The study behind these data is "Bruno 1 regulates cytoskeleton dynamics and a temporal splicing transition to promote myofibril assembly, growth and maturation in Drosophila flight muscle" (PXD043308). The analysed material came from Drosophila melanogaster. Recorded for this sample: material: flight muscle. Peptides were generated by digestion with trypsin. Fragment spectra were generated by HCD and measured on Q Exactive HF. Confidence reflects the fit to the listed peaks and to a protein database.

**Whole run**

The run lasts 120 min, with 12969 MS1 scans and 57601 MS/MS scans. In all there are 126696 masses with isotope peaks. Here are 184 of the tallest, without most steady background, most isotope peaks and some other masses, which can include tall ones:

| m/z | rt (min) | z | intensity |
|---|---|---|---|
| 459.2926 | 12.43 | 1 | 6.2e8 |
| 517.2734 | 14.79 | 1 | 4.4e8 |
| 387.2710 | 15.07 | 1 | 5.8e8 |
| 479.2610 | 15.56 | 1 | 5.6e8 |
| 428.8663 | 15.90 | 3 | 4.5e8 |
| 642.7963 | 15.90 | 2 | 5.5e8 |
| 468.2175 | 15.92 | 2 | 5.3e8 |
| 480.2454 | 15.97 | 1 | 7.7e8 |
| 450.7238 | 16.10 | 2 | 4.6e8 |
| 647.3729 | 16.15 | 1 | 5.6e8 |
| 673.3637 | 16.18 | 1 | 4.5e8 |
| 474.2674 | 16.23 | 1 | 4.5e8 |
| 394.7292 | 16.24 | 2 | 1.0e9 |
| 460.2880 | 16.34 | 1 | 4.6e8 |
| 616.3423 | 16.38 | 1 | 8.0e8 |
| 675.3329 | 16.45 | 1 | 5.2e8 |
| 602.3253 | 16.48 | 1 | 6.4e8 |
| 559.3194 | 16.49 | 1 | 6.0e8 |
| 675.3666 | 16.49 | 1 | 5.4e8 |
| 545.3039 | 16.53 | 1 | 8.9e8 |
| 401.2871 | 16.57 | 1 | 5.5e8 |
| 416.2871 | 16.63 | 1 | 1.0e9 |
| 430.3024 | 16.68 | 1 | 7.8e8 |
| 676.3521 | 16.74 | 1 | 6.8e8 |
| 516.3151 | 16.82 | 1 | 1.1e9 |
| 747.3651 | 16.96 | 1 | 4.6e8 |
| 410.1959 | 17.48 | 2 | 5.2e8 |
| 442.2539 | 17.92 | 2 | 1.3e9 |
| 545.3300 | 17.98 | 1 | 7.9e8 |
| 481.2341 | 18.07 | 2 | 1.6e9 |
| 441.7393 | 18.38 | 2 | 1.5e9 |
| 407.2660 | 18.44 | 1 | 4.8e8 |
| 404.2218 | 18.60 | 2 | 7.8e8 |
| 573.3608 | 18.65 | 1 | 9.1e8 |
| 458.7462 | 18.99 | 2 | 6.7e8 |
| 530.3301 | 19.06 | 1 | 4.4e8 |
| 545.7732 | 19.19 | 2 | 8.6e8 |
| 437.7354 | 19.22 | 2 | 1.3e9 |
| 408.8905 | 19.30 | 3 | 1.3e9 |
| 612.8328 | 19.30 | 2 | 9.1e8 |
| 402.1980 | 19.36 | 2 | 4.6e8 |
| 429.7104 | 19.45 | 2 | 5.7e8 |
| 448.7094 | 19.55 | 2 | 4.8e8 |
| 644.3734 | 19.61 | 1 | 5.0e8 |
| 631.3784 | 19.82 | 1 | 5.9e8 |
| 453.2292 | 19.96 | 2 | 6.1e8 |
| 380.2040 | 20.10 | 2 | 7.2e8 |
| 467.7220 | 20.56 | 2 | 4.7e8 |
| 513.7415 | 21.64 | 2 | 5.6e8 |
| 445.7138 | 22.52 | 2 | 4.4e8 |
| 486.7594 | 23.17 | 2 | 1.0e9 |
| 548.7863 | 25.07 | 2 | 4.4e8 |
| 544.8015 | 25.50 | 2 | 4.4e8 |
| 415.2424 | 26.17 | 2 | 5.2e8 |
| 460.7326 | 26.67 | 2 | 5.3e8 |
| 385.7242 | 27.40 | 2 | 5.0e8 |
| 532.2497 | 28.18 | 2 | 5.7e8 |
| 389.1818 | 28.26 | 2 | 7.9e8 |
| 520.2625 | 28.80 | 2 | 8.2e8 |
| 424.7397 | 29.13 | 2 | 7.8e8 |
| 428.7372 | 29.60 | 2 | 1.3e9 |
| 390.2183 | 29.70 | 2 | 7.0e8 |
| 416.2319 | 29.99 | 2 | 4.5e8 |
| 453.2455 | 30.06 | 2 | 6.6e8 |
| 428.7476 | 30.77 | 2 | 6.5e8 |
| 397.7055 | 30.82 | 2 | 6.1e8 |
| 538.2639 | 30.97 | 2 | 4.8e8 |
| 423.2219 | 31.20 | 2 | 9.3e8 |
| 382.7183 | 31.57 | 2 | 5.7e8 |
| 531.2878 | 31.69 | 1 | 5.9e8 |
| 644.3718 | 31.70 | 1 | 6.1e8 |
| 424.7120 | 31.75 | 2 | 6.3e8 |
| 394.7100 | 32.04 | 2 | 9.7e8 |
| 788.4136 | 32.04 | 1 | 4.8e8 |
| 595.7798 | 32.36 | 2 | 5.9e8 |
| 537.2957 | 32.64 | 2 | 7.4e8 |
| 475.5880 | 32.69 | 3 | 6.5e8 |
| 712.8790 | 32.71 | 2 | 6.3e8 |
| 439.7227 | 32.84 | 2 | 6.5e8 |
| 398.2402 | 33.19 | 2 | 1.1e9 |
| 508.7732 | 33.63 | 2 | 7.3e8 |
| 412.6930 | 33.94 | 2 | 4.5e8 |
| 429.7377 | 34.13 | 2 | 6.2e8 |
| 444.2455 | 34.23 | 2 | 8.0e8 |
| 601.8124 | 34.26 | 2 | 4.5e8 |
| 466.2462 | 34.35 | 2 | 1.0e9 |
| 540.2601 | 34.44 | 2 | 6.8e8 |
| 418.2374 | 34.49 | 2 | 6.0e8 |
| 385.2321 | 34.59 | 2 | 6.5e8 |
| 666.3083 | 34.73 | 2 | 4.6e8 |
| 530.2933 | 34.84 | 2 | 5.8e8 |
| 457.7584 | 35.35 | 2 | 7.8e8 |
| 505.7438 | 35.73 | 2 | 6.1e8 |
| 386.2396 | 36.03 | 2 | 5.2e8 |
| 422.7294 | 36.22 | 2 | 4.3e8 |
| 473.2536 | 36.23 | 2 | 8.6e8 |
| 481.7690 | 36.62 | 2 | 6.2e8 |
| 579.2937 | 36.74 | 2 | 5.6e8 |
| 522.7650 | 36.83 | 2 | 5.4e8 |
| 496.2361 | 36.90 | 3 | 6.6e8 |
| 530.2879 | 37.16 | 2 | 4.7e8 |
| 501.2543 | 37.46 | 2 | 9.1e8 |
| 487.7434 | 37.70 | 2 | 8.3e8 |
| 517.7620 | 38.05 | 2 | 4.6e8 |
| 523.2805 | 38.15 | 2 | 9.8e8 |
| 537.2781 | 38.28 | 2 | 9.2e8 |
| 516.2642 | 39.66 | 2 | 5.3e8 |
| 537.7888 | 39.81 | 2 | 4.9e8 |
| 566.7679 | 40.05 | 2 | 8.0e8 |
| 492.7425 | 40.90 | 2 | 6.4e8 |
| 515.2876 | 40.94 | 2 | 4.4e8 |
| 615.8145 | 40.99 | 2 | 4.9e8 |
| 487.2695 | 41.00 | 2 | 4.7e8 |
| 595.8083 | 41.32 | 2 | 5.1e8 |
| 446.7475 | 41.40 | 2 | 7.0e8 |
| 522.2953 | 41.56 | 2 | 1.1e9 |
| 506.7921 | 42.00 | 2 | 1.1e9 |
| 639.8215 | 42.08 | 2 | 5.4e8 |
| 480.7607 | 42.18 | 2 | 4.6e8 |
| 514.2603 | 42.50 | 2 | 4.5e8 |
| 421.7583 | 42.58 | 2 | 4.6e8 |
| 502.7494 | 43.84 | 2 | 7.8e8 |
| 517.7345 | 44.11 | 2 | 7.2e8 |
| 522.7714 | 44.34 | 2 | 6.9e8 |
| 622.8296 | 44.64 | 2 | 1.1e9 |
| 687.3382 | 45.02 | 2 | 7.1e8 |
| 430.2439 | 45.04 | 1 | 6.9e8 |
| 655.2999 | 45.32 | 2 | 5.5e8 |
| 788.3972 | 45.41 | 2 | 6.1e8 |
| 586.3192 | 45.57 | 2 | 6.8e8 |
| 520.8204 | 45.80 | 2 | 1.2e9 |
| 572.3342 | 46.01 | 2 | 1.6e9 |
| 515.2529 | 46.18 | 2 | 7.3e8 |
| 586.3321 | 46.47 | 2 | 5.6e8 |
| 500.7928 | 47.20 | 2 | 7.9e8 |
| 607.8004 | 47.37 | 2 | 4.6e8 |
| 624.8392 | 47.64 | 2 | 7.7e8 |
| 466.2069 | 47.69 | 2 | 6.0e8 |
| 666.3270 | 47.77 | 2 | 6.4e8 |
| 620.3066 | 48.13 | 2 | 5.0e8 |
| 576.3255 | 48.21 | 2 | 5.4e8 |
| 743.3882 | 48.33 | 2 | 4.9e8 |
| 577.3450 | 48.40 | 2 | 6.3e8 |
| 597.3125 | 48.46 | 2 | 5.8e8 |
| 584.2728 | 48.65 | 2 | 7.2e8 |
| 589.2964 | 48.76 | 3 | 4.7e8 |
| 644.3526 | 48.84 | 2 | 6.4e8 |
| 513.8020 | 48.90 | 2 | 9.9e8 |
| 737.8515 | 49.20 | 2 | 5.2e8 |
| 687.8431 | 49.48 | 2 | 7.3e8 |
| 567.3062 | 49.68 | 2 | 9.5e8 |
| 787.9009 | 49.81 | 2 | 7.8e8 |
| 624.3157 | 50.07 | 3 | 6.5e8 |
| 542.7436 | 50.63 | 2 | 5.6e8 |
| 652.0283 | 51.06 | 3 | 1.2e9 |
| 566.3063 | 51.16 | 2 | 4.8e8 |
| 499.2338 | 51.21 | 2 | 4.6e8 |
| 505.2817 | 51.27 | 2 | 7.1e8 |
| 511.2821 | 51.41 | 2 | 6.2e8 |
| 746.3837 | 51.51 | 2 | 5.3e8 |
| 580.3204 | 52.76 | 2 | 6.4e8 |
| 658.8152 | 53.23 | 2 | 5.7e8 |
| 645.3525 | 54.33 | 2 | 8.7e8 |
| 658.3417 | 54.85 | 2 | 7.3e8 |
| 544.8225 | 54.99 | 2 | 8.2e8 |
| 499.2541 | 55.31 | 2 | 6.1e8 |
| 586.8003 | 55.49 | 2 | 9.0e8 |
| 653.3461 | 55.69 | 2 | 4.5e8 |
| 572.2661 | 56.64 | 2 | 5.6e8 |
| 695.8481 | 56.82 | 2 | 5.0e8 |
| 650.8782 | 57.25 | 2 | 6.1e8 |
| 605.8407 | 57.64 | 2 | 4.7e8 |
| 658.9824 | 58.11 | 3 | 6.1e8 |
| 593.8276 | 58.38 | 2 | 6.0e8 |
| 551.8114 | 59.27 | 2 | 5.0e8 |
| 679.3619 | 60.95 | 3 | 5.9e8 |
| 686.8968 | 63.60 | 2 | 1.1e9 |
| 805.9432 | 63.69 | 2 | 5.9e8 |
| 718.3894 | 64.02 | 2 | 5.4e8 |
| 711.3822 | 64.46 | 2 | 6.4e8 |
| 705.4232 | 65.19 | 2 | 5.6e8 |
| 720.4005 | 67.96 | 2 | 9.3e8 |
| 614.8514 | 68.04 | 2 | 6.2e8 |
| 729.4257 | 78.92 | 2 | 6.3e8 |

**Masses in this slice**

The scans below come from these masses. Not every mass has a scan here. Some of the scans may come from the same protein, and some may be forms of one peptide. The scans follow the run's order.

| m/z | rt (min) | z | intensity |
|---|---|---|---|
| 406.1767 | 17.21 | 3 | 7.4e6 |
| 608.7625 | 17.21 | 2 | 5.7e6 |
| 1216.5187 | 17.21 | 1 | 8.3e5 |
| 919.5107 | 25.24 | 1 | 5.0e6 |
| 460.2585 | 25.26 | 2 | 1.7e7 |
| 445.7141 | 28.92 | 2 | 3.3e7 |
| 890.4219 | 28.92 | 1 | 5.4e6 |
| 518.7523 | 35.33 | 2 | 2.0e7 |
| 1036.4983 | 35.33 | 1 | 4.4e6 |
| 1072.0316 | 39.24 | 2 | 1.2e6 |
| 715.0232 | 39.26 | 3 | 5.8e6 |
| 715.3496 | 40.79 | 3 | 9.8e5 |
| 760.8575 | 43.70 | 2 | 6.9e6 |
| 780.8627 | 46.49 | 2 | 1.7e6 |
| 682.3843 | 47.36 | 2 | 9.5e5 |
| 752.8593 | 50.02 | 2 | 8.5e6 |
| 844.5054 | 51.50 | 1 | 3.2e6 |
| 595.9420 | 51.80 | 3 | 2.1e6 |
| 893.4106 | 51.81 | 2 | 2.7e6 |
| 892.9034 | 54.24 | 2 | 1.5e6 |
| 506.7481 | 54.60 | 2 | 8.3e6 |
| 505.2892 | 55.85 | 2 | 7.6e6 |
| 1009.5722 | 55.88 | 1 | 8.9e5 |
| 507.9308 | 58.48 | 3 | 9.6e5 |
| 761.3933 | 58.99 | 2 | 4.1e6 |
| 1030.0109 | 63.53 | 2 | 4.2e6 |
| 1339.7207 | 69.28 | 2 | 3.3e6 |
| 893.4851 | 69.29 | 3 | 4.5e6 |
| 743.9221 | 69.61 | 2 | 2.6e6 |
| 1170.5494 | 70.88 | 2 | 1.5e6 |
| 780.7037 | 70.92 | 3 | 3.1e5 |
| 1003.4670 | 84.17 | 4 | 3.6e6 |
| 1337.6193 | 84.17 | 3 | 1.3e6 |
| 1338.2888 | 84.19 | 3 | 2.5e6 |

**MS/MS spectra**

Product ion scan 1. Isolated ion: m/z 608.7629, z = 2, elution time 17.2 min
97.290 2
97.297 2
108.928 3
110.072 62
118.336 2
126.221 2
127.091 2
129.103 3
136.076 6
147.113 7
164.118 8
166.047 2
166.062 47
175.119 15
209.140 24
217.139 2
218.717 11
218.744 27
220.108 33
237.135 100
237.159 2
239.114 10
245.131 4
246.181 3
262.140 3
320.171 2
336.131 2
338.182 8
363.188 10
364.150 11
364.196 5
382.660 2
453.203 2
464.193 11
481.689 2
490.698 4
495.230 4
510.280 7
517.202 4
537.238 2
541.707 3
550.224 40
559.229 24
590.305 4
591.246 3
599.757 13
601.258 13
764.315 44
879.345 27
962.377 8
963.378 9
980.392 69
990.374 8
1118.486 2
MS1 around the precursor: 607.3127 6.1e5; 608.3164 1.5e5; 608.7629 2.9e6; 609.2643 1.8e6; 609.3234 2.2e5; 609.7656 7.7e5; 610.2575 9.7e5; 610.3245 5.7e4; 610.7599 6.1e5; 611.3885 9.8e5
Call: VHTDYHC(+57.02)ER (high)
Protein: Protein Obscurin (Obsc, A8DYP0)
Marked peaks: 175.119 (y1); 464.193 (y3); 601.258 (y4); 764.315 (y5); 382.660 (y5 2+); 879.345 (y6); 980.392 (y7); 490.698 (y7 2+); 559.229 (y8 2+); 237.135 (b2); 338.182 (b3); 453.203 (b4); 962.377 (y7-H2O); 481.689 (y7-H2O 2+); 550.224 (y8-H2O 2+); 320.171 (b3-H2O); 209.140 (a2); 599.757 (precursor-H2O 2+); 239.114 (int HT); 517.202 (int HTDY); 110.072 (H immonium); 136.076 (Y immonium); 963.378 (y7-H2O M+1)

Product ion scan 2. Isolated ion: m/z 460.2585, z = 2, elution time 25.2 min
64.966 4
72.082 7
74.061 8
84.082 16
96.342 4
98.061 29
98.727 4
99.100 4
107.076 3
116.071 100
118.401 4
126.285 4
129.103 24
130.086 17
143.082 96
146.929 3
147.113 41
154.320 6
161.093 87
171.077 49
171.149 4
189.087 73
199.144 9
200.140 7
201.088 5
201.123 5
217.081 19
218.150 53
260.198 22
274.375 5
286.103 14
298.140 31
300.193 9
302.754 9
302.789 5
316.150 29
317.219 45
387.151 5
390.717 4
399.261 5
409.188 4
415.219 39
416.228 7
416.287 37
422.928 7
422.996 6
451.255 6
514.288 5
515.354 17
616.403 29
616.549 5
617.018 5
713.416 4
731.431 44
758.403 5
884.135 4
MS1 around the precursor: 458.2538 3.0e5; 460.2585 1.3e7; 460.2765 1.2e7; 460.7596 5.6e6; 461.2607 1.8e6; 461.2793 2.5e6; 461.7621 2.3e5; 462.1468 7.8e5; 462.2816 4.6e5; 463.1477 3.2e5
Call: STDTVVVAK (high)
Protein: Protein Obscurin (Obsc, A8DYP0)
Marked peaks: 147.113 (y1); 218.150 (y2); 317.219 (y3); 416.287 (y4); 515.354 (y5); 616.403 (y6); 731.431 (y7); 189.087 (b2); 129.103 (y1-H2O); 130.086 (y1-NH3); 200.140 (y2-H2O); 201.123 (y2-NH3); 300.193 (y3-NH3); 399.261 (y4-NH3); 713.416 (y7-H2O); 171.077 (b2-H2O); 286.103 (b3-H2O); 387.151 (b4-H2O); 161.093 (a2); 451.255 (precursor-H2O 2+); 171.149 (int VV-CO); 199.144 (int VV); 217.081 (int TD); 298.140 (int DTV-H2O); 316.150 (int DTV); 415.219 (int DTVV); 72.082 (V immonium); 74.061 (T immonium); 84.082 (K-NH3 immonium)

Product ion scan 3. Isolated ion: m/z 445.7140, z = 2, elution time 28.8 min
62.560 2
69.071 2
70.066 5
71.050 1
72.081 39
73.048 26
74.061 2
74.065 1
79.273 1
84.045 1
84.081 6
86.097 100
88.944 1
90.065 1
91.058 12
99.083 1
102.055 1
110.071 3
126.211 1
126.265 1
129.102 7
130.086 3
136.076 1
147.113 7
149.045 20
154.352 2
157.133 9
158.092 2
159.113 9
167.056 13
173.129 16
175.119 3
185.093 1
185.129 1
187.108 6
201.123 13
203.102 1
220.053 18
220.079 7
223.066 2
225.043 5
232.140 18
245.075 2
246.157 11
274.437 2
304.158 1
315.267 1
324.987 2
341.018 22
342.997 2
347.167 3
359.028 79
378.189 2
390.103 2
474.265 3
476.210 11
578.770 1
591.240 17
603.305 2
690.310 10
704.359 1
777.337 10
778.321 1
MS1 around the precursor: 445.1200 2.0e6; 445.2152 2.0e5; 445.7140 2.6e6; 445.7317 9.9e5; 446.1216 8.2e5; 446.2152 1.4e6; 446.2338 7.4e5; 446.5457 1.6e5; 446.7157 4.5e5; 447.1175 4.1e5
Call: ISVDEDGR (high)
Protein: Protein Obscurin (Obsc, A8DYP0)
Marked peaks: 175.119 (y1); 232.140 (y2); 347.167 (y3); 476.210 (y4); 591.240 (y5); 690.310 (y6); 777.337 (y7); 201.123 (b2); 158.092 (y1-NH3); 173.129 (a2); 159.113 (int SV-CO); 187.108 (int SV); 245.075 (int DE); 72.081 (V immonium); 84.045 (E-H2O immonium); 86.097 (L/I immonium); 102.055 (E immonium)

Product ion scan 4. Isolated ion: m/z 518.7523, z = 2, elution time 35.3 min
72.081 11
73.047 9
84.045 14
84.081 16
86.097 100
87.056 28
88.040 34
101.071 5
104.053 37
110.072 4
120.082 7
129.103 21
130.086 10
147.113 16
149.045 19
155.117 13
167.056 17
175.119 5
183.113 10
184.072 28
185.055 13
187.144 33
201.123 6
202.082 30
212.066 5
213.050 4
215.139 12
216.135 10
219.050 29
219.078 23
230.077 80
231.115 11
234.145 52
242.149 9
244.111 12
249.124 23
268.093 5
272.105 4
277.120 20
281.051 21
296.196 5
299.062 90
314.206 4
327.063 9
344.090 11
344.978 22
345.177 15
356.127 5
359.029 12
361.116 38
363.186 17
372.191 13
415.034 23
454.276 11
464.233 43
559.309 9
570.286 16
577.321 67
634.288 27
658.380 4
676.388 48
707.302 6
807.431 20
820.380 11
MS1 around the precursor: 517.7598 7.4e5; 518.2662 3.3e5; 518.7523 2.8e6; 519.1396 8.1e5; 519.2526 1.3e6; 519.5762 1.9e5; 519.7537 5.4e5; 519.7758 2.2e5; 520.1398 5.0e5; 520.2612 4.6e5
Call: NDMVLTESK (high)
Protein: Protein Obscurin (Obsc, A8DYP0)
Marked peaks: 147.113 (y1); 234.145 (y2); 363.186 (y3); 464.233 (y4); 577.321 (y5); 676.388 (y6); 807.431 (y7); 230.077 (b2); 361.116 (b3); 129.103 (y1-H2O); 130.086 (y1-NH3); 216.135 (y2-H2O); 345.177 (y3-H2O); 559.309 (y5-H2O); 658.380 (y6-H2O); 212.066 (b2-H2O); 213.050 (b2-NH3); 344.090 (b3-NH3); 87.056 (a1); 202.082 (a2); 187.144 (int LT-CO); 215.139 (int LT); 231.115 (int MV); 296.196 (int VLT-H2O); 314.206 (int VLT); 72.081 (V immonium); 84.045 (E-H2O immonium); 84.081 (K-NH3 immonium); 86.097 (L/I immonium); 88.040 (D immonium); 104.053 (M immonium)

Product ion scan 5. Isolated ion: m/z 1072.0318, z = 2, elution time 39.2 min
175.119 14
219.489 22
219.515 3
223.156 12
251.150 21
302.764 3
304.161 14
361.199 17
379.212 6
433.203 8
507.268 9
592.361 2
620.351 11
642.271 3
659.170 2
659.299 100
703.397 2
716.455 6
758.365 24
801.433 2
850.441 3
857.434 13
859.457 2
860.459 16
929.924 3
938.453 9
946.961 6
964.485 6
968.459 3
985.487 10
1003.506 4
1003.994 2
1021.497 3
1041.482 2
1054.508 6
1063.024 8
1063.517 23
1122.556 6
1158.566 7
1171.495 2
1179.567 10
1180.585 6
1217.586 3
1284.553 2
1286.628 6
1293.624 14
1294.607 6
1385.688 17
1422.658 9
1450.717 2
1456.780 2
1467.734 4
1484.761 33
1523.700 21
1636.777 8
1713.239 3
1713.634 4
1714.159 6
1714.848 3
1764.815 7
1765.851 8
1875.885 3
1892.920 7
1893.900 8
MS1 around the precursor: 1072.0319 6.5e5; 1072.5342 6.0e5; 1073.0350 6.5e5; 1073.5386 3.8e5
Call: HLQQLTENGHQVVPEEER (high)
Protein: Protein Obscurin (Obsc, A8DYP0)
Marked peaks: 175.119 (y1); 304.161 (y2); 433.203 (y3); 659.299 (y5); 758.365 (y6); 857.434 (y7); 985.487 (y8); 1122.556 (y9); 1179.567 (y10); 1293.624 (y11); 1422.658 (y12); 1523.700 (y13); 1636.777 (y14); 1892.920 (y16); 946.961 (y16 2+); 1003.506 (y17 2+); 251.150 (b2); 379.212 (b3); 507.268 (b4); 620.351 (b5); 850.441 (b7); 964.485 (b8); 1021.497 (b9); 1158.566 (b10); 1286.628 (b11); 1385.688 (b12); 1484.761 (b13); 642.271 (y5-NH3); 968.459 (y8-NH3); 1875.885 (y16-NH3); 938.453 (y16-NH3 2+); 361.199 (b3-H2O); 703.397 (b6-H2O); 1467.734 (b13-NH3); 223.156 (a2); 1063.024 (precursor-H2O 2+); 1063.517 (precursor-NH3 2+)

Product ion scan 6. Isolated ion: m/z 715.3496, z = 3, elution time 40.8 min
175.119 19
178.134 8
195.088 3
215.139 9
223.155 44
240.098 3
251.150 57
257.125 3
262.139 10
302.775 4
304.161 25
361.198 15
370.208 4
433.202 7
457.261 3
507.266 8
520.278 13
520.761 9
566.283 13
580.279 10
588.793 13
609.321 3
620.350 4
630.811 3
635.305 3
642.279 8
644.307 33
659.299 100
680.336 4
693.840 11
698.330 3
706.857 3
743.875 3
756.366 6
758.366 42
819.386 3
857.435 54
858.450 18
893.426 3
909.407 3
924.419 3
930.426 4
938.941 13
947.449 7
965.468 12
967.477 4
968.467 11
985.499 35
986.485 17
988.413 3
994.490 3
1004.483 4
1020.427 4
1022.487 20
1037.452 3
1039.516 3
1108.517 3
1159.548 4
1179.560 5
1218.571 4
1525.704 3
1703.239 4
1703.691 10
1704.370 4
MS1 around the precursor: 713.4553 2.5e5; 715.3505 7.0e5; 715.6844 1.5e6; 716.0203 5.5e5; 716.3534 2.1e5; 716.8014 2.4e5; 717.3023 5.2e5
Compared with scan 5, this peptide measures about 0.98 Da heavier. The peaks in common include that scan's b5, y1, y2, y3, y5, y6, y7 and y8. Moved by the same mass, divided by the ion's charge: scan 5's b8 to 965.468, b9 to 1022.487, b10 to 1159.548, y16 2+ to 947.449.
Call: HLQQLTEN(+0.98)GHQVVPEEER (fairly high)
Protein: Protein Obscurin (Obsc, A8DYP0)
Marked peaks: 175.119 (y1); 304.161 (y2); 433.202 (y3); 659.299 (y5); 758.366 (y6); 857.435 (y7); 985.499 (y8); 819.386 (y14 2+); 947.449 (y16 2+); 251.150 (b2); 507.266 (b4); 620.350 (b5); 965.468 (b8); 1022.487 (b9); 1159.548 (b10); 580.279 (b10 2+); 644.307 (b11 2+); 693.840 (b12 2+); 967.477 (y8-H2O); 968.467 (y8-NH3); 938.941 (y16-NH3 2+); 1004.483 (b9-H2O); 635.305 (b11-H2O 2+); 223.155 (a2); 994.490 (a9); 195.088 (int GH); 215.139 (int LT); 257.125 (int QQ); 370.208 (int LQQ)

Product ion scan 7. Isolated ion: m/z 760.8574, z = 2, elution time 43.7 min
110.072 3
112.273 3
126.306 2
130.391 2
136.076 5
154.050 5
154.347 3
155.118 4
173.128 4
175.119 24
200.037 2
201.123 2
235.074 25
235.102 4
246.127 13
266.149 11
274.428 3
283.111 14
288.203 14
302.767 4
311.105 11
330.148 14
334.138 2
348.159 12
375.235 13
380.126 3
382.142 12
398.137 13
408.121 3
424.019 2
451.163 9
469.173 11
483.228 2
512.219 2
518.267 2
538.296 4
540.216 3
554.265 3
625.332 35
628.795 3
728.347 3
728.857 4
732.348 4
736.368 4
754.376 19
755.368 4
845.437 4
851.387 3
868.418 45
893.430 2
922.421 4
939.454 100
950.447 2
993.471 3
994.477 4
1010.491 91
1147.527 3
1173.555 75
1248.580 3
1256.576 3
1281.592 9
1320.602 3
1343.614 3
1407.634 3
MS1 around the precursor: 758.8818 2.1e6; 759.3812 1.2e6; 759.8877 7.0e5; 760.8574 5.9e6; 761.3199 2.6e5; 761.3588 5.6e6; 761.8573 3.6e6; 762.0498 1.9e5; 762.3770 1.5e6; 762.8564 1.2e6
Call: ISM(+15.99)YAANESYSIR (high)
Protein: Protein Obscurin (Obsc, A8DYP0)
Marked peaks: 175.119 (y1); 288.203 (y2); 375.235 (y3); 538.296 (y4); 625.332 (y5); 754.376 (y6); 868.418 (y7); 939.454 (y8); 1010.491 (y9); 1173.555 (y10); 1407.634 (y12); 201.123 (b2); 348.159 (b3); 736.368 (y6-H2O); 851.387 (y7-NH3); 922.421 (y8-NH3); 993.471 (y9-NH3); 330.148 (b3-H2O); 173.128 (a2); 728.857 (precursor-CH4SO 2+); 235.074 (int SM(+15.99)); 283.111 (int M(+15.99)Y-CO); 311.105 (int M(+15.99)Y); 380.126 (int SM(+15.99)Y-H2O); 382.142 (int M(+15.99)YA); 398.137 (int SM(+15.99)Y); 469.173 (int SM(+15.99)YA); 136.076 (Y immonium)

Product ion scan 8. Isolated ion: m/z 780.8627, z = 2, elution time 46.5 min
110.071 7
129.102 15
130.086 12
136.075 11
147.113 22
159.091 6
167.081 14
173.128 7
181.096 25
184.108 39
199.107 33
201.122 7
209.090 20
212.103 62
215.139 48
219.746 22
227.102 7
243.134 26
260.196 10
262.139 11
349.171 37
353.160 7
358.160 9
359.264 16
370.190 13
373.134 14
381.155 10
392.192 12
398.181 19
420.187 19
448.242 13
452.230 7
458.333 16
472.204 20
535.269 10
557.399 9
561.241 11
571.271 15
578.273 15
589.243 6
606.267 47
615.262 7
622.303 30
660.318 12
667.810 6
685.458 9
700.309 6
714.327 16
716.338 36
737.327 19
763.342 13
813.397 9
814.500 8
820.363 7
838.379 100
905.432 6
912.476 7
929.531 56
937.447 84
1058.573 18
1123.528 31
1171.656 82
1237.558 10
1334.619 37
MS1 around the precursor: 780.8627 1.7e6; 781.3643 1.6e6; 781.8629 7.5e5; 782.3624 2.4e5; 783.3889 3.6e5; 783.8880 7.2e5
Call: EPPNWVTDSSVSDK (high)
Protein: Protein Obscurin (Obsc, A8DYP0)
Marked peaks: 147.113 (y1); 262.139 (y2); 349.171 (y3); 448.242 (y4); 535.269 (y5); 622.303 (y6); 737.327 (y7); 838.379 (y8); 937.447 (y9); 1123.528 (y10); 1237.558 (y11); 1334.619 (y12); 667.810 (y12 2+); 716.338 (y13 2+); 227.102 (b2); 129.102 (y1-H2O); 130.086 (y1-NH3); 820.363 (y8-H2O); 209.090 (b2-H2O); 420.187 (b4-H2O); 606.267 (b5-H2O); 199.107 (a2); 173.128 (int VT-CO); 184.108 (int PN-CO); 201.122 (int VT); 212.103 (int PN); 398.181 (int PNW); 159.091 (W immonium)

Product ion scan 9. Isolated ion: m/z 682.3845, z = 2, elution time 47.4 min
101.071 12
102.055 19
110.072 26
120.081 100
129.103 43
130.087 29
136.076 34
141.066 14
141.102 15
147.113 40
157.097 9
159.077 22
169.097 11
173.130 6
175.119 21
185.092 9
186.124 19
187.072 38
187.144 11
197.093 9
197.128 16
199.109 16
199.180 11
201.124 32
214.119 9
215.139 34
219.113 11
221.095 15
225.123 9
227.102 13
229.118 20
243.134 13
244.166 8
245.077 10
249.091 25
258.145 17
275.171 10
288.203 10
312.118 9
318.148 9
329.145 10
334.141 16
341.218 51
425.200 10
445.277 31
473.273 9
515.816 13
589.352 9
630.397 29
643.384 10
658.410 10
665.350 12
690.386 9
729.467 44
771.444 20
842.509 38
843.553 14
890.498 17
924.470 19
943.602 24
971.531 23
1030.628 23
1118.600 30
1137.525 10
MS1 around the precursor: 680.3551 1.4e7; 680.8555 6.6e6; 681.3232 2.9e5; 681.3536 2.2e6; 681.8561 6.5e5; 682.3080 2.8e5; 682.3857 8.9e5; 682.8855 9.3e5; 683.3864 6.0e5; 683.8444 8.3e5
Call: GEFSTIVK(+57.02)GIQK (medium)
Protein: Protein Obscurin (Obsc, A8DYP0), if the peptide is right
Marked peaks: 147.113 (y1); 275.171 (y2); 445.277 (y4); 630.397 (y5); 729.467 (y6); 943.602 (y8); 1030.628 (y9); 515.816 (y9 2+); 589.352 (y10 2+); 187.072 (b2); 334.141 (b3); 129.103 (y1-H2O); 130.087 (y1-NH3); 258.145 (y2-NH3); 159.077 (a2); 101.071 (Q immonium); 102.055 (E immonium); 120.081 (F immonium)

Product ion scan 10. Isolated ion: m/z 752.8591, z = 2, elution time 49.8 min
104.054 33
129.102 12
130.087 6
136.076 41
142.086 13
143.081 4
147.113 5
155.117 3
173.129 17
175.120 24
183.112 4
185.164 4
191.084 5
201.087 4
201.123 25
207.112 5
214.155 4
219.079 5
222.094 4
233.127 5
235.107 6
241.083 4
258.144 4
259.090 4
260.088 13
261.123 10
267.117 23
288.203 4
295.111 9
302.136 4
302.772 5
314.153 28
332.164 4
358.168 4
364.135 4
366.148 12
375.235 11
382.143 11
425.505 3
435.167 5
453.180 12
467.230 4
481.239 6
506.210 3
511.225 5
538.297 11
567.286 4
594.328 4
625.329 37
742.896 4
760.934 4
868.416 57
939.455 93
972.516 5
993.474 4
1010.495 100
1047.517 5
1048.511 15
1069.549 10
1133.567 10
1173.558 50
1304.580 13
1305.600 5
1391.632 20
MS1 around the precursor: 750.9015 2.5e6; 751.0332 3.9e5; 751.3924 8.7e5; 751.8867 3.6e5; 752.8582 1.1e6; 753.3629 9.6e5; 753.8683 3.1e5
Against scan 7, the neutral mass is about 16.00 Da lighter. Shared peaks include scan 7's y2, y3, y4, y5, y7, y8, y9 and y10. Shifted by that mass: that scan's b3 to 332.164, y12 to 1391.632.
Call: ISMYAANESYSIR (high)
Protein: Protein Obscurin (Obsc, A8DYP0)
Marked peaks: 175.120 (y1); 288.203 (y2); 375.235 (y3); 538.297 (y4); 625.329 (y5); 868.416 (y7); 939.455 (y8); 1010.495 (y9); 1173.558 (y10); 1304.580 (y11); 1391.632 (y12); 201.123 (b2); 332.164 (b3); 993.474 (y9-NH3); 183.112 (b2-H2O); 314.153 (b3-H2O); 173.129 (a2); 143.081 (int AA); 191.084 (int SM-CO); 207.112 (int YA-CO); 219.079 (int SM); 235.107 (int YA); 267.117 (int MY-CO); 295.111 (int MY); 364.135 (int SMY-H2O); 366.148 (int MYA); 382.143 (int SMY); 453.180 (int SMYA); 104.054 (M immonium); 136.076 (Y immonium)

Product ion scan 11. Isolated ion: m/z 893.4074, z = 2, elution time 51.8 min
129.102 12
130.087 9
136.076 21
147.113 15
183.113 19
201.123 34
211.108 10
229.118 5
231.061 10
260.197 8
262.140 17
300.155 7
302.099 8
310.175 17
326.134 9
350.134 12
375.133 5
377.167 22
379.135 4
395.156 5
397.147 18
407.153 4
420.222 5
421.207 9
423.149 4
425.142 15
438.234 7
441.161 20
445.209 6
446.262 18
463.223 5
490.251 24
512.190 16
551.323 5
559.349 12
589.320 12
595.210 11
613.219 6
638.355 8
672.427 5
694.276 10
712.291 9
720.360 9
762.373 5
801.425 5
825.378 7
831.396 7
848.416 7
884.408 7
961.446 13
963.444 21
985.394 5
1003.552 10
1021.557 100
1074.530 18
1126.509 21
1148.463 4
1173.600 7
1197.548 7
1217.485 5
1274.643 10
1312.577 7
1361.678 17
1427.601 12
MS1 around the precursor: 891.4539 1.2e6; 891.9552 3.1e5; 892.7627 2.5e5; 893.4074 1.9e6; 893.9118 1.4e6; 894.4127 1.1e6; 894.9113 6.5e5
Call: DDGHSTVLC(+57.02)YSLQYK (high)
Protein: Protein Obscurin (Obsc, A8DYP0)
Marked peaks: 147.113 (y1); 310.175 (y2); 438.234 (y3); 551.323 (y4); 638.355 (y5); 801.425 (y6); 961.446 (y7); 1074.530 (y8); 1173.600 (y9); 1274.643 (y10); 1361.678 (y11); 231.061 (b2); 425.142 (b4); 613.219 (b6); 712.291 (b7); 825.378 (b8); 985.394 (b9); 1148.463 (b10); 129.102 (y1-H2O); 130.087 (y1-NH3); 420.222 (y3-H2O); 421.207 (y3-NH3); 595.210 (b6-H2O); 694.276 (b7-H2O); 1217.485 (b11-H2O); 397.147 (a4); 884.408 (precursor-H2O 2+); 136.076 (Y immonium)

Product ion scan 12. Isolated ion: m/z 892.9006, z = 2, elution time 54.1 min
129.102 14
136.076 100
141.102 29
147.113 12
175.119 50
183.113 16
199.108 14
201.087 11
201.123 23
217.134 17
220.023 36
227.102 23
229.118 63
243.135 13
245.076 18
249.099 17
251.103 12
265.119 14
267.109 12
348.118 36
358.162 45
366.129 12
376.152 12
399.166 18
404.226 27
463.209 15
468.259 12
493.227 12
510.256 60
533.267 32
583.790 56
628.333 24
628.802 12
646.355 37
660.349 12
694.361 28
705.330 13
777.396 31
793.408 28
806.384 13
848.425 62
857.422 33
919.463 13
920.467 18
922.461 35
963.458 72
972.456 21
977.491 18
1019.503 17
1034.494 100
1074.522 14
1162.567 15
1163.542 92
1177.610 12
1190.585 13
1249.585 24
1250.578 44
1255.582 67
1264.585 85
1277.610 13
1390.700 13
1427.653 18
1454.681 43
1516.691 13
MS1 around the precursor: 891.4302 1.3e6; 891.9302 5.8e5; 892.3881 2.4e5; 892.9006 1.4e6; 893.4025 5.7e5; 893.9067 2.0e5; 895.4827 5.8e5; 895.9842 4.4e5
Call: LDEYTEADAMIETQR (high)
Protein: Protein Obscurin (Obsc, A8DYP0)
Marked peaks: 175.119 (y1); 404.226 (y3); 533.267 (y4); 646.355 (y5); 777.396 (y6); 848.425 (y7); 963.458 (y8); 1034.494 (y9); 1163.542 (y10); 1264.585 (y11); 1427.653 (y12); 229.118 (b2); 358.162 (b3); 628.333 (y5-H2O); 705.330 (y12-H2O 2+); 201.123 (a2); 201.087 (int EA); 243.135 (int IE); 245.076 (int DE); 265.119 (int YT); 136.076 (Y immonium)

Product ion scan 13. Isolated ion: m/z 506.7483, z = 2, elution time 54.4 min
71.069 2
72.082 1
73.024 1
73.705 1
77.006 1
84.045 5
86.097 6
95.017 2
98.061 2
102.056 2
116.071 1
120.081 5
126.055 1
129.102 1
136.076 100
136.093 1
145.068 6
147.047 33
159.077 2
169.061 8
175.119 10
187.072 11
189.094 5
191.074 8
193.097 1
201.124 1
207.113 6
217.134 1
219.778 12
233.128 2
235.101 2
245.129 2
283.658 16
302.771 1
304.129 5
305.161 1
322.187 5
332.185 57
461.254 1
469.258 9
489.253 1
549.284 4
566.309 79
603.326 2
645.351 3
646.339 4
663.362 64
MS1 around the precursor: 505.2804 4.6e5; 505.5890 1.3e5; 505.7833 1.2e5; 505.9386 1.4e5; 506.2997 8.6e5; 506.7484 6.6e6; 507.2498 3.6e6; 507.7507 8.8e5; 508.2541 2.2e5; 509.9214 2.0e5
Call: EGYPPFFR (high)
Protein: Protein Obscurin (Obsc, A8DYP0)
Marked peaks: 175.119 (y1); 322.187 (y2); 469.258 (y3); 566.309 (y4); 283.658 (y4 2+); 663.362 (y5); 332.185 (y5 2+); 187.072 (b2); 305.161 (y2-NH3); 549.284 (y4-NH3); 646.339 (y5-NH3); 169.061 (b2-H2O); 102.056 (a1); 159.077 (a2); 217.134 (int PF-CO); 245.129 (int PF); 489.253 (int PPFF); 84.045 (E-H2O immonium); 120.081 (F immonium); 136.076 (Y immonium)

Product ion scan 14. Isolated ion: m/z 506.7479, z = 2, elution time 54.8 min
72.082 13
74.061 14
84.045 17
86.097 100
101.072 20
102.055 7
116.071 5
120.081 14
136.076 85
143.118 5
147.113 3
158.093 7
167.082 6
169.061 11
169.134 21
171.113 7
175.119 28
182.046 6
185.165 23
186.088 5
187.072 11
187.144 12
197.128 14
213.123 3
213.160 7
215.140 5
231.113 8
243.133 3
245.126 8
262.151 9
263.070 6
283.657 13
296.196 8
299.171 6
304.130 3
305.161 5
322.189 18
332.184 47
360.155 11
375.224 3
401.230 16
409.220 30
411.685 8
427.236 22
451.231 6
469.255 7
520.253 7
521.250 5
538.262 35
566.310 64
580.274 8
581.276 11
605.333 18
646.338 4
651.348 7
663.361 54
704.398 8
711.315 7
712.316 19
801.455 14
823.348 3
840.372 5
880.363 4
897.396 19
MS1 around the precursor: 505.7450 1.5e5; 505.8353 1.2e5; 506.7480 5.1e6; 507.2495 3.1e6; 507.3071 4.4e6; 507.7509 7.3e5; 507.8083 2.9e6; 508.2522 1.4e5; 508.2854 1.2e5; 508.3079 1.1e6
The same precursor as scan 13 and at about the same time. Shared peaks include that scan's b2, y1, y2, y3, y4, y4 2+, y5 and y5 2+.
Call: EGYPPFFR (high)
Protein: Protein Obscurin (Obsc, A8DYP0)
Marked peaks: 175.119 (y1); 322.189 (y2); 469.255 (y3); 566.310 (y4); 283.657 (y4 2+); 663.361 (y5); 332.184 (y5 2+); 187.072 (b2); 158.093 (y1-NH3); 305.161 (y2-NH3); 646.338 (y5-NH3); 169.061 (b2-H2O); 102.055 (a1); 84.045 (E-H2O immonium); 120.081 (F immonium); 136.076 (Y immonium)

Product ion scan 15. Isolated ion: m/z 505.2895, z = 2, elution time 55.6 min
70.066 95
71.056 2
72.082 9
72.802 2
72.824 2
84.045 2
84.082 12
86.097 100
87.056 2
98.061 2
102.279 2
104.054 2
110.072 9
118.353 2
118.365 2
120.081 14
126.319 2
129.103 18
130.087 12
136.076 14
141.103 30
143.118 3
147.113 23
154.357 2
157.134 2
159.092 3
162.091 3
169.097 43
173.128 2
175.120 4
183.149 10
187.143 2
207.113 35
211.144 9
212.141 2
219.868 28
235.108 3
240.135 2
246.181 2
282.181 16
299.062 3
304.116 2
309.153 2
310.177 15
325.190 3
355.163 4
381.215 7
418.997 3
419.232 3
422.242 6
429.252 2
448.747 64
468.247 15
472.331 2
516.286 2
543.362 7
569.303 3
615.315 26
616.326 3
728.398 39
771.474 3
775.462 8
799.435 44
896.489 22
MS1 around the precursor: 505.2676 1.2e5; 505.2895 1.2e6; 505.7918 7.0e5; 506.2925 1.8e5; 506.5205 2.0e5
Call: IPALFSAYK (high)
Protein: Protein Obscurin (Obsc, A8DYP0)
Marked peaks: 147.113 (y1); 310.177 (y2); 381.215 (y3); 468.247 (y4); 615.315 (y5); 728.398 (y6); 799.435 (y7); 896.489 (y8); 448.747 (y8 2+); 211.144 (b2); 282.181 (b3); 129.103 (y1-H2O); 130.087 (y1-NH3); 183.149 (a2); 141.103 (int PA-CO); 169.097 (int PA); 207.113 (int FS-CO); 235.108 (int FS); 419.232 (int ALFS); 429.252 (int PALF); 516.286 (int PALFS); 70.066 (P immonium); 84.082 (K-NH3 immonium); 86.097 (L/I immonium); 120.081 (F immonium); 136.076 (Y immonium)

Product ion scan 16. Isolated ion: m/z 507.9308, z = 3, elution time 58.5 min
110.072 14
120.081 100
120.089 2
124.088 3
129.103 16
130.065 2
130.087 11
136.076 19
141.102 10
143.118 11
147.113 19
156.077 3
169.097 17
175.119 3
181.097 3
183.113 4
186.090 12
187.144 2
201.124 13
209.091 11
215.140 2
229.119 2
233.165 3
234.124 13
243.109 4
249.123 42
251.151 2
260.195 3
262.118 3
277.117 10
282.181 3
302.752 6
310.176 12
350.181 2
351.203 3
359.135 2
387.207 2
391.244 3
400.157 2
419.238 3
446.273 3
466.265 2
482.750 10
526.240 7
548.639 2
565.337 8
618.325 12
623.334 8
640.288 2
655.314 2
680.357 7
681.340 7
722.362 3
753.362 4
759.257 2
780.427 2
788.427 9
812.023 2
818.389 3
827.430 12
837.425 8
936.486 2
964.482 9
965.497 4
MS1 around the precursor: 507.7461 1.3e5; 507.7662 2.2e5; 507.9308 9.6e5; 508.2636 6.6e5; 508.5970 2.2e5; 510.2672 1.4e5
Call: FEPALHFDVGVYK (high)
Protein: Protein Obscurin (Obsc, A8DYP0)
Marked peaks: 147.113 (y1); 310.176 (y2); 466.265 (y4); 565.337 (y5); 680.357 (y6); 827.430 (y7); 964.482 (y8); 482.750 (y8 2+); 623.334 (y11 2+); 277.117 (b2); 129.103 (y1-H2O); 130.087 (y1-NH3); 249.123 (a2); 141.102 (int PA-CO); 169.097 (int PA); 251.151 (int LH); 282.181 (int PAL); 419.238 (int PALH); 110.072 (H immonium); 120.081 (F immonium); 136.076 (Y immonium)

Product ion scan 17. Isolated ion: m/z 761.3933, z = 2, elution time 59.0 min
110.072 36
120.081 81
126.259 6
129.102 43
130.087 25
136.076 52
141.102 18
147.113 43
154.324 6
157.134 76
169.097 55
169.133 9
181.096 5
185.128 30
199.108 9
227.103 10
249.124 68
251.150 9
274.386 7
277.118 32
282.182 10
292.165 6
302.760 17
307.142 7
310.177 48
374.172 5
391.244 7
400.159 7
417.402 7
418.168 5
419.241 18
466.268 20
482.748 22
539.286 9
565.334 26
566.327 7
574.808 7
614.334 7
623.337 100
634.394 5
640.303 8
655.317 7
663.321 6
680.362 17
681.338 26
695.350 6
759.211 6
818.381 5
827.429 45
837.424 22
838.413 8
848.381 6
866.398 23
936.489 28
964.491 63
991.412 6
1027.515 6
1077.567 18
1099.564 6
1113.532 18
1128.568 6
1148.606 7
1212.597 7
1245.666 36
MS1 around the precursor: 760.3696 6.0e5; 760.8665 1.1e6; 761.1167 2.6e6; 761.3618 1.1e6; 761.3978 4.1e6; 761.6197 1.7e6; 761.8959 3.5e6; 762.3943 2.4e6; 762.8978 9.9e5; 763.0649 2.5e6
The same neutral mass as scan 16, in a different charge state. Recurring here: scan 16's y2, y4, y5, y6, y7, y8, y8 2+ and y11 2+.
Call: FEPALHFDVGVYK (high)
Protein: Protein Obscurin (Obsc, A8DYP0)
Marked peaks: 147.113 (y1); 310.177 (y2); 466.268 (y4); 565.334 (y5); 680.362 (y6); 827.429 (y7); 964.491 (y8); 482.748 (y8 2+); 1077.567 (y9); 539.286 (y9 2+); 1148.606 (y10); 574.808 (y10 2+); 1245.666 (y11); 623.337 (y11 2+); 277.118 (b2); 374.172 (b3); 695.350 (b6); 1113.532 (b10); 1212.597 (b11); 129.102 (y1-H2O); 130.087 (y1-NH3); 292.165 (y2-H2O); 614.334 (y11-H2O 2+); 249.124 (a2); 141.102 (int PA-CO); 157.134 (int AL-CO); 169.097 (int PA); 185.128 (int AL); 199.108 (int EP-CO); 227.103 (int EP); 251.150 (int LH); 282.182 (int PAL); 400.159 (int HFD); 419.241 (int PALH); 681.338 (int PALHFD); 110.072 (H immonium); 120.081 (F immonium); 136.076 (Y immonium)

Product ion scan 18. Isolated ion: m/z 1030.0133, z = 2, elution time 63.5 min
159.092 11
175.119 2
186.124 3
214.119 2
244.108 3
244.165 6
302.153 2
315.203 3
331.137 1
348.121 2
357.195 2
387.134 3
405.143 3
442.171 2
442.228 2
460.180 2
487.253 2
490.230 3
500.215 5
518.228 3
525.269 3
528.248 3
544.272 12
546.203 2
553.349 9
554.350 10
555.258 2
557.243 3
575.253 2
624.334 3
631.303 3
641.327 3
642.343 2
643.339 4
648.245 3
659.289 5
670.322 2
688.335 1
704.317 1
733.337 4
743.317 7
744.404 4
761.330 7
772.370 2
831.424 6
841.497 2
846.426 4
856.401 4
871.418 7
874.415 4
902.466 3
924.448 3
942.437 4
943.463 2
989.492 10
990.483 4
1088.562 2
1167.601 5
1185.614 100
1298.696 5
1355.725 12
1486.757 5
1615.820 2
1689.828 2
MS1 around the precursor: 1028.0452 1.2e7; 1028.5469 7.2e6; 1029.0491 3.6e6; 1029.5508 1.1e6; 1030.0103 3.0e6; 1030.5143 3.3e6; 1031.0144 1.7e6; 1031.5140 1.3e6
Call: IGWSEMGIPVSASTVGGDAPK (high)
Protein: Protein Obscurin (Obsc, A8DYP0)
Marked peaks: 244.165 (y2); 315.203 (y3); 487.253 (y5); 544.272 (y6); 643.339 (y7); 831.424 (y9); 902.466 (y10); 989.492 (y11); 1088.562 (y12); 1185.614 (y13); 1298.696 (y14); 1355.725 (y15); 1486.757 (y16); 1615.820 (y17); 357.195 (b3); 704.317 (b6); 761.330 (b7); 874.415 (b8); 1167.601 (y13-H2O); 555.258 (b5-H2O); 743.317 (b7-H2O); 856.401 (b8-H2O); 733.337 (a7); 846.426 (a8); 214.119 (int VGG); 244.108 (int GW); 302.153 (int MGI); 348.121 (int SEM); 405.143 (int SEMG); 442.228 (int PVSAS); 159.092 (W immonium)

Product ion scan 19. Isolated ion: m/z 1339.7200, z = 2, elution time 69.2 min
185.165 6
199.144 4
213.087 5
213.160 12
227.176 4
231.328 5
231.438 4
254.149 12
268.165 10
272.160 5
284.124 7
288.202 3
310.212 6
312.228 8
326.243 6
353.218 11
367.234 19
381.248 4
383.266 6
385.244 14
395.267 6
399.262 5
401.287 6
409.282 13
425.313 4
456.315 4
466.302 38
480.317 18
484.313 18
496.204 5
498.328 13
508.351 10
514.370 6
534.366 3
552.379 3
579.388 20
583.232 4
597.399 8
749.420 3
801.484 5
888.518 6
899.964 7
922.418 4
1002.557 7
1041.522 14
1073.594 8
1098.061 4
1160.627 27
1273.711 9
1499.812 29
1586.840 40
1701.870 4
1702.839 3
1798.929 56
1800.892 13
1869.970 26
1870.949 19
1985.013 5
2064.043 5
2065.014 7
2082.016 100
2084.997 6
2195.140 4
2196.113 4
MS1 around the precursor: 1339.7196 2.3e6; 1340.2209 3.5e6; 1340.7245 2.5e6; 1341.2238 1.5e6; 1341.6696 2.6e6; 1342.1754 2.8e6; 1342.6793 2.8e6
Call: IVVATLPDAPDSPEISANSGTEILLR (high)
Protein: Protein Obscurin (Obsc, A8DYP0)
Marked peaks: 288.202 (y2); 401.287 (y3); 514.370 (y4); 801.484 (y7); 888.518 (y8); 1002.557 (y9); 1073.594 (y10); 1160.627 (y11); 1273.711 (y12); 1499.812 (y14); 1586.840 (y15); 1701.870 (y16); 1798.929 (y17); 899.964 (y17 2+); 1869.970 (y18); 2082.016 (y20); 1041.522 (y20 2+); 2195.140 (y21); 1098.061 (y21 2+); 213.160 (b2); 312.228 (b3); 383.266 (b4); 484.313 (b5); 597.399 (b6); 2064.043 (y20-H2O); 2065.014 (y20-NH3); 466.302 (b5-H2O); 579.388 (b6-H2O); 185.165 (a2); 456.315 (a5); 199.144 (int VV); 213.087 (int PD); 227.176 (int IL); 254.149 (int VAT-H2O); 272.160 (int VAT); 284.124 (int PDA); 385.244 (int VATL); 496.204 (int PDAPD)

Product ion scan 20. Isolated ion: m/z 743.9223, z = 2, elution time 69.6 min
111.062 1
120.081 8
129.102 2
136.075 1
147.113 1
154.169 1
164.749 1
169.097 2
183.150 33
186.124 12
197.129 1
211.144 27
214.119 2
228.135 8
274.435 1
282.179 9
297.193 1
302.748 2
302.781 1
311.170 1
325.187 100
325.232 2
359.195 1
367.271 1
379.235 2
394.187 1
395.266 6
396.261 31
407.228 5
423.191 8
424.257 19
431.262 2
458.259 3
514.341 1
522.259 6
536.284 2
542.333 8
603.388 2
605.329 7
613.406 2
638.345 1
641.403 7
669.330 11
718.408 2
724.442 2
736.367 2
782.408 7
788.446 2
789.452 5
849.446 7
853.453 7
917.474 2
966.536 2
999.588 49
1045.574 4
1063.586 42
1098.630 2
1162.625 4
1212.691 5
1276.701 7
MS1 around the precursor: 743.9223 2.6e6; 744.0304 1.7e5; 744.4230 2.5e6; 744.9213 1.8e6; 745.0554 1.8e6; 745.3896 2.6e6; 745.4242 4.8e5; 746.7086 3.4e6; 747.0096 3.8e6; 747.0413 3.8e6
Call: PLNVPIAIFVM(+15.99)EK (high)
Protein: Protein Obscurin (Obsc, A8DYP0)
Marked peaks: 147.113 (y1); 423.191 (y3); 522.259 (y4); 669.330 (y5); 782.408 (y6); 853.453 (y7); 966.536 (y8); 1063.586 (y9); 1276.701 (y11); 211.144 (b2); 325.187 (b3); 424.257 (b4); 129.102 (y1-H2O); 359.195 (y3-CH4SO); 458.259 (y4-CH4SO); 605.329 (y5-CH4SO); 789.452 (y7-CH4SO); 999.588 (y9-CH4SO); 1045.574 (y9-H2O); 407.228 (b4-NH3); 183.150 (a2); 297.193 (a3); 396.261 (a4); 186.124 (int NV-CO); 197.129 (int VP); 214.119 (int NV); 228.135 (int LN); 282.179 (int PIA); 311.170 (int NVP); 395.266 (int PIAI); 542.333 (int PIAIF); 641.403 (int PIAIFV); 120.081 (F immonium)

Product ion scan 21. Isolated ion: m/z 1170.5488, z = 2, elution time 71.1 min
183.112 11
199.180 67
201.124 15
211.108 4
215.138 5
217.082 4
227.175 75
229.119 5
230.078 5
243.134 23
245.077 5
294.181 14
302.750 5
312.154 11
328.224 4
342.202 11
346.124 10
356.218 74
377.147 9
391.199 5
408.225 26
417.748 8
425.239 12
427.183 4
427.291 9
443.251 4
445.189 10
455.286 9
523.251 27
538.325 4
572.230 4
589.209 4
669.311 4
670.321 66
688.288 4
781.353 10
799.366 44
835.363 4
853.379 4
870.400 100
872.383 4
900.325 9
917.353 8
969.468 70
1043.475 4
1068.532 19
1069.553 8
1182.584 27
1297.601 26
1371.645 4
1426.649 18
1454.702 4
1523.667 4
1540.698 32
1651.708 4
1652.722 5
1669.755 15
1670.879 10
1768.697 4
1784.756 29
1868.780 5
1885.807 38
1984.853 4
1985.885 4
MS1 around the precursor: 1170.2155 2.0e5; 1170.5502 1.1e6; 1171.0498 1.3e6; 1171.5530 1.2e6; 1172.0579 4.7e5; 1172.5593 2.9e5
Call: ILEVTDENEDNVVAEFDNFK (high)
Protein: Protein Obscurin (Obsc, A8DYP0)
Marked peaks: 294.181 (y2); 408.225 (y3); 523.251 (y4); 670.321 (y5); 799.366 (y6); 870.400 (y7); 969.468 (y8); 1068.532 (y9); 1182.584 (y10); 1297.601 (y11); 1426.649 (y12); 1540.698 (y13); 1669.755 (y14); 835.363 (y14 2+); 1784.756 (y15); 1885.807 (y16); 1984.853 (y17); 227.175 (b2); 356.218 (b3); 455.286 (b4); 1043.475 (b9); 1371.645 (b12); 391.199 (y3-NH3); 781.353 (y6-H2O); 853.379 (y7-NH3); 1523.667 (y13-NH3); 1651.708 (y14-H2O); 1652.722 (y14-NH3); 1868.780 (y16-NH3); 538.325 (b5-H2O); 199.180 (a2); 328.224 (a3); 427.291 (a4); 183.112 (int VT-H2O); 201.124 (int VT); 211.108 (int EV-H2O); 215.138 (int LE-CO); 217.082 (int TD); 229.119 (int EV); 230.078 (int DN); 243.134 (int LE); 245.077 (int DE); 342.202 (int LEV); 346.124 (int TDE); 377.147 (int FDN); 443.251 (int LEVT)

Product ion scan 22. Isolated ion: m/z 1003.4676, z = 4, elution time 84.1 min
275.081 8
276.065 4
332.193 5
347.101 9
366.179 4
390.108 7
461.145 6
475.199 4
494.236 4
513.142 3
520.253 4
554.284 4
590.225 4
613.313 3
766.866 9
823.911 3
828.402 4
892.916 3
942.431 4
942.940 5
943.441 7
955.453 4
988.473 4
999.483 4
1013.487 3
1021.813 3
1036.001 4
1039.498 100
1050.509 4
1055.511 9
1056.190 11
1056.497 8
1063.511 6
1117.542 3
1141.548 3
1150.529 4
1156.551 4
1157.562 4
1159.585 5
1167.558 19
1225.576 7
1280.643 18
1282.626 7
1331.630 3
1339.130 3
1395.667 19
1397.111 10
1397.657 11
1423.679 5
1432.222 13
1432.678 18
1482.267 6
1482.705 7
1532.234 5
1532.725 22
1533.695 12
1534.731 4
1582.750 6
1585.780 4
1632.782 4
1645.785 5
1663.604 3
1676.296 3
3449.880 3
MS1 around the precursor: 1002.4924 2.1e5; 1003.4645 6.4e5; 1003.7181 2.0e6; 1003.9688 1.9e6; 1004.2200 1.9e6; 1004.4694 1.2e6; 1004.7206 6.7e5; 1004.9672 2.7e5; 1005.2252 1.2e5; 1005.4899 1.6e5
Call: LSNC(+57.02)DAWTTVADNIDHEFYLLHDLQPNTNYQFR (high)
Protein: Protein Obscurin (Obsc, A8DYP0)
Marked peaks: 613.313 (y4); 828.402 (y6); 942.431 (y7); 1039.498 (y8); 520.253 (y8 2+); 1167.558 (y9); 1280.643 (y10); 1395.667 (y11); 1532.725 (y12); 766.866 (y12 2+); 1225.576 (y19 2+); 1339.130 (y21 2+); 1532.234 (y25 2+); 1021.813 (y25 3+); 1582.750 (y26 2+); 1055.511 (y26 3+); 1117.542 (y27 3+); 475.199 (b4); 590.225 (b5); 1150.529 (y9-NH3); 1423.679 (y23-NH3 2+); 275.081 (int NC(+57.02)); 276.065 (int C(+57.02)D); 347.101 (int C(+57.02)DA); 366.179 (int IDH); 390.108 (int NC(+57.02)D); 461.145 (int NC(+57.02)DA); 494.236 (int HDLQ)

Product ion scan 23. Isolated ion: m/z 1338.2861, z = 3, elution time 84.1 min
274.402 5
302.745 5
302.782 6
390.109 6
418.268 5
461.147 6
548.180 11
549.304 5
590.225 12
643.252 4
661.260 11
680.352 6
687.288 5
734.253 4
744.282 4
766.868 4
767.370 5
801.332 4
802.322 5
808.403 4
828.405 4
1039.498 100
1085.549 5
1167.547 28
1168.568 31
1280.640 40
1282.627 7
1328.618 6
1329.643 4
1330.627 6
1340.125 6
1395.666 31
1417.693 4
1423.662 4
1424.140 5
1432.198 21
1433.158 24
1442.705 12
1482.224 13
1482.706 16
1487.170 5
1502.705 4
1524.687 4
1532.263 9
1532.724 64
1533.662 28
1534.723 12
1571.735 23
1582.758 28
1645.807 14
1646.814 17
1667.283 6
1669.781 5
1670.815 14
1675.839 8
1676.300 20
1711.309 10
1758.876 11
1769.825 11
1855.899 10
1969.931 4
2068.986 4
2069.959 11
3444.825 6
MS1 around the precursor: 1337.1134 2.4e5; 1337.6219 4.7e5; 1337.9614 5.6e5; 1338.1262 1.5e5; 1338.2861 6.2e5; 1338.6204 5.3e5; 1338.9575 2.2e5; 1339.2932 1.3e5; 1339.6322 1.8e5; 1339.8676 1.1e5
Call: LSNC(+57.02)DAWTTVADNIDHEFYLLHDLQPNTNYQFR at M+2 (fairly high)
Protein: Protein Obscurin (Obsc, A8DYP0)
Marked peaks: 828.405 (y6); 1039.498 (y8); 1167.547 (y9); 1280.640 (y10); 1395.666 (y11); 1532.724 (y12); 766.868 (y12 2+); 1645.807 (y13); 1758.876 (y14); 1432.198 (y23 2+); 1582.758 (y26 2+); 1711.309 (y28 2+); 590.225 (b5); 661.260 (b6); 1330.627 (y21-NH3 2+); 1423.662 (y23-NH3 2+); 1667.283 (y27-NH3 2+); 643.252 (b6-H2O); 390.109 (int NC(+57.02)D); 461.147 (int NC(+57.02)DA); 767.370 (y12 2+ M+1); 1646.814 (y13 M+1)

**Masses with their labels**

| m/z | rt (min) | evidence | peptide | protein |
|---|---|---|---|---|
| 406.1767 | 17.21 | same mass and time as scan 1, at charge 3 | VHTDYHC(+57.02)ER | Obsc |
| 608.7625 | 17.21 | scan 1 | VHTDYHC(+57.02)ER | Obsc |
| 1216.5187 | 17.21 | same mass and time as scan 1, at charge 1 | VHTDYHC(+57.02)ER | Obsc |
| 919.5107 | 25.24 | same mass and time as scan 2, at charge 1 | STDTVVVAK | Obsc |
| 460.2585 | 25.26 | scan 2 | STDTVVVAK | Obsc |
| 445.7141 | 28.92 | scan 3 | ISVDEDGR | Obsc |
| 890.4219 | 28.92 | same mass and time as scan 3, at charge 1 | ISVDEDGR | Obsc |
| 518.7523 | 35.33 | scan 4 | NDMVLTESK | Obsc |
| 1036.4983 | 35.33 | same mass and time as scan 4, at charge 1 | NDMVLTESK | Obsc |
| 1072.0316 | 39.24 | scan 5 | HLQQLTENGHQVVPEEER | Obsc |
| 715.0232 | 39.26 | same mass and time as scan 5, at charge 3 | HLQQLTENGHQVVPEEER | Obsc |
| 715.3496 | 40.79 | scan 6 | HLQQLTEN(+0.98)GHQVVPEEER | Obsc |
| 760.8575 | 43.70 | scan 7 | ISM(+15.99)YAANESYSIR | Obsc |
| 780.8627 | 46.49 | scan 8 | EPPNWVTDSSVSDK | Obsc |
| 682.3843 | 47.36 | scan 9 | GEFSTIVK(+57.02)GIQK (uncertain) | Obsc, if the peptide is right |
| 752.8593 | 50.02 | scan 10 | ISMYAANESYSIR | Obsc |
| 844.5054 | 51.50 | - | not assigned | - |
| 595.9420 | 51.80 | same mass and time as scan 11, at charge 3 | DDGHSTVLC(+57.02)YSLQYK | Obsc |
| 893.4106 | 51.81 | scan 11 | DDGHSTVLC(+57.02)YSLQYK | Obsc |
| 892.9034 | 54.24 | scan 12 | LDEYTEADAMIETQR | Obsc |
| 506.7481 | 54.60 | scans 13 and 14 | EGYPPFFR | Obsc |
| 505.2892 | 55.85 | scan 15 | IPALFSAYK | Obsc |
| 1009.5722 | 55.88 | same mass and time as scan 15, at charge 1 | IPALFSAYK | Obsc |
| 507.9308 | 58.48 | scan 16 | FEPALHFDVGVYK | Obsc |
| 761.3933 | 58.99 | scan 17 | FEPALHFDVGVYK | Obsc |
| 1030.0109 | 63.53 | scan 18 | IGWSEMGIPVSASTVGGDAPK | Obsc |
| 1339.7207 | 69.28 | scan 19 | IVVATLPDAPDSPEISANSGTEILLR | Obsc |
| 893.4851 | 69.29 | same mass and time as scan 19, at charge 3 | IVVATLPDAPDSPEISANSGTEILLR | Obsc |
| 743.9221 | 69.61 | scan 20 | PLNVPIAIFVM(+15.99)EK | Obsc |
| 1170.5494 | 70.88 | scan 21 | ILEVTDENEDNVVAEFDNFK | Obsc |
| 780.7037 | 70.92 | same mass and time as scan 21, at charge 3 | ILEVTDENEDNVVAEFDNFK | Obsc |
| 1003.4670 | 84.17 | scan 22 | LSNC(+57.02)DAWTTVADNIDHEFYLLHDLQPNTNYQFR | Obsc |
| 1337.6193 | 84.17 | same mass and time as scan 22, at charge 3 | LSNC(+57.02)DAWTTVADNIDHEFYLLHDLQPNTNYQFR | Obsc |
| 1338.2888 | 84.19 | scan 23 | LSNC(+57.02)DAWTTVADNIDHEFYLLHDLQPNTNYQFR at M+2 | Obsc |

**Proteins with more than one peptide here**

- Scans 1, 2, 3, 4, 5, 6, 7, 8, 10, 11, 12, 13, 14, 15, 16, 17, 18, 19, 20, 21, 22 and 23: 17 peptides of Protein Obscurin (Obsc, A8DYP0). These scans cover residues 3613-3625, 3635-3657, 3690-3698, 3702-3709, 3714-3726, 3742-3767, 3773-3820, 3827-3847, 3856-3896, 3918-3946 and 3953-3974 of its 4218 residues. Scan 9 may belong here too.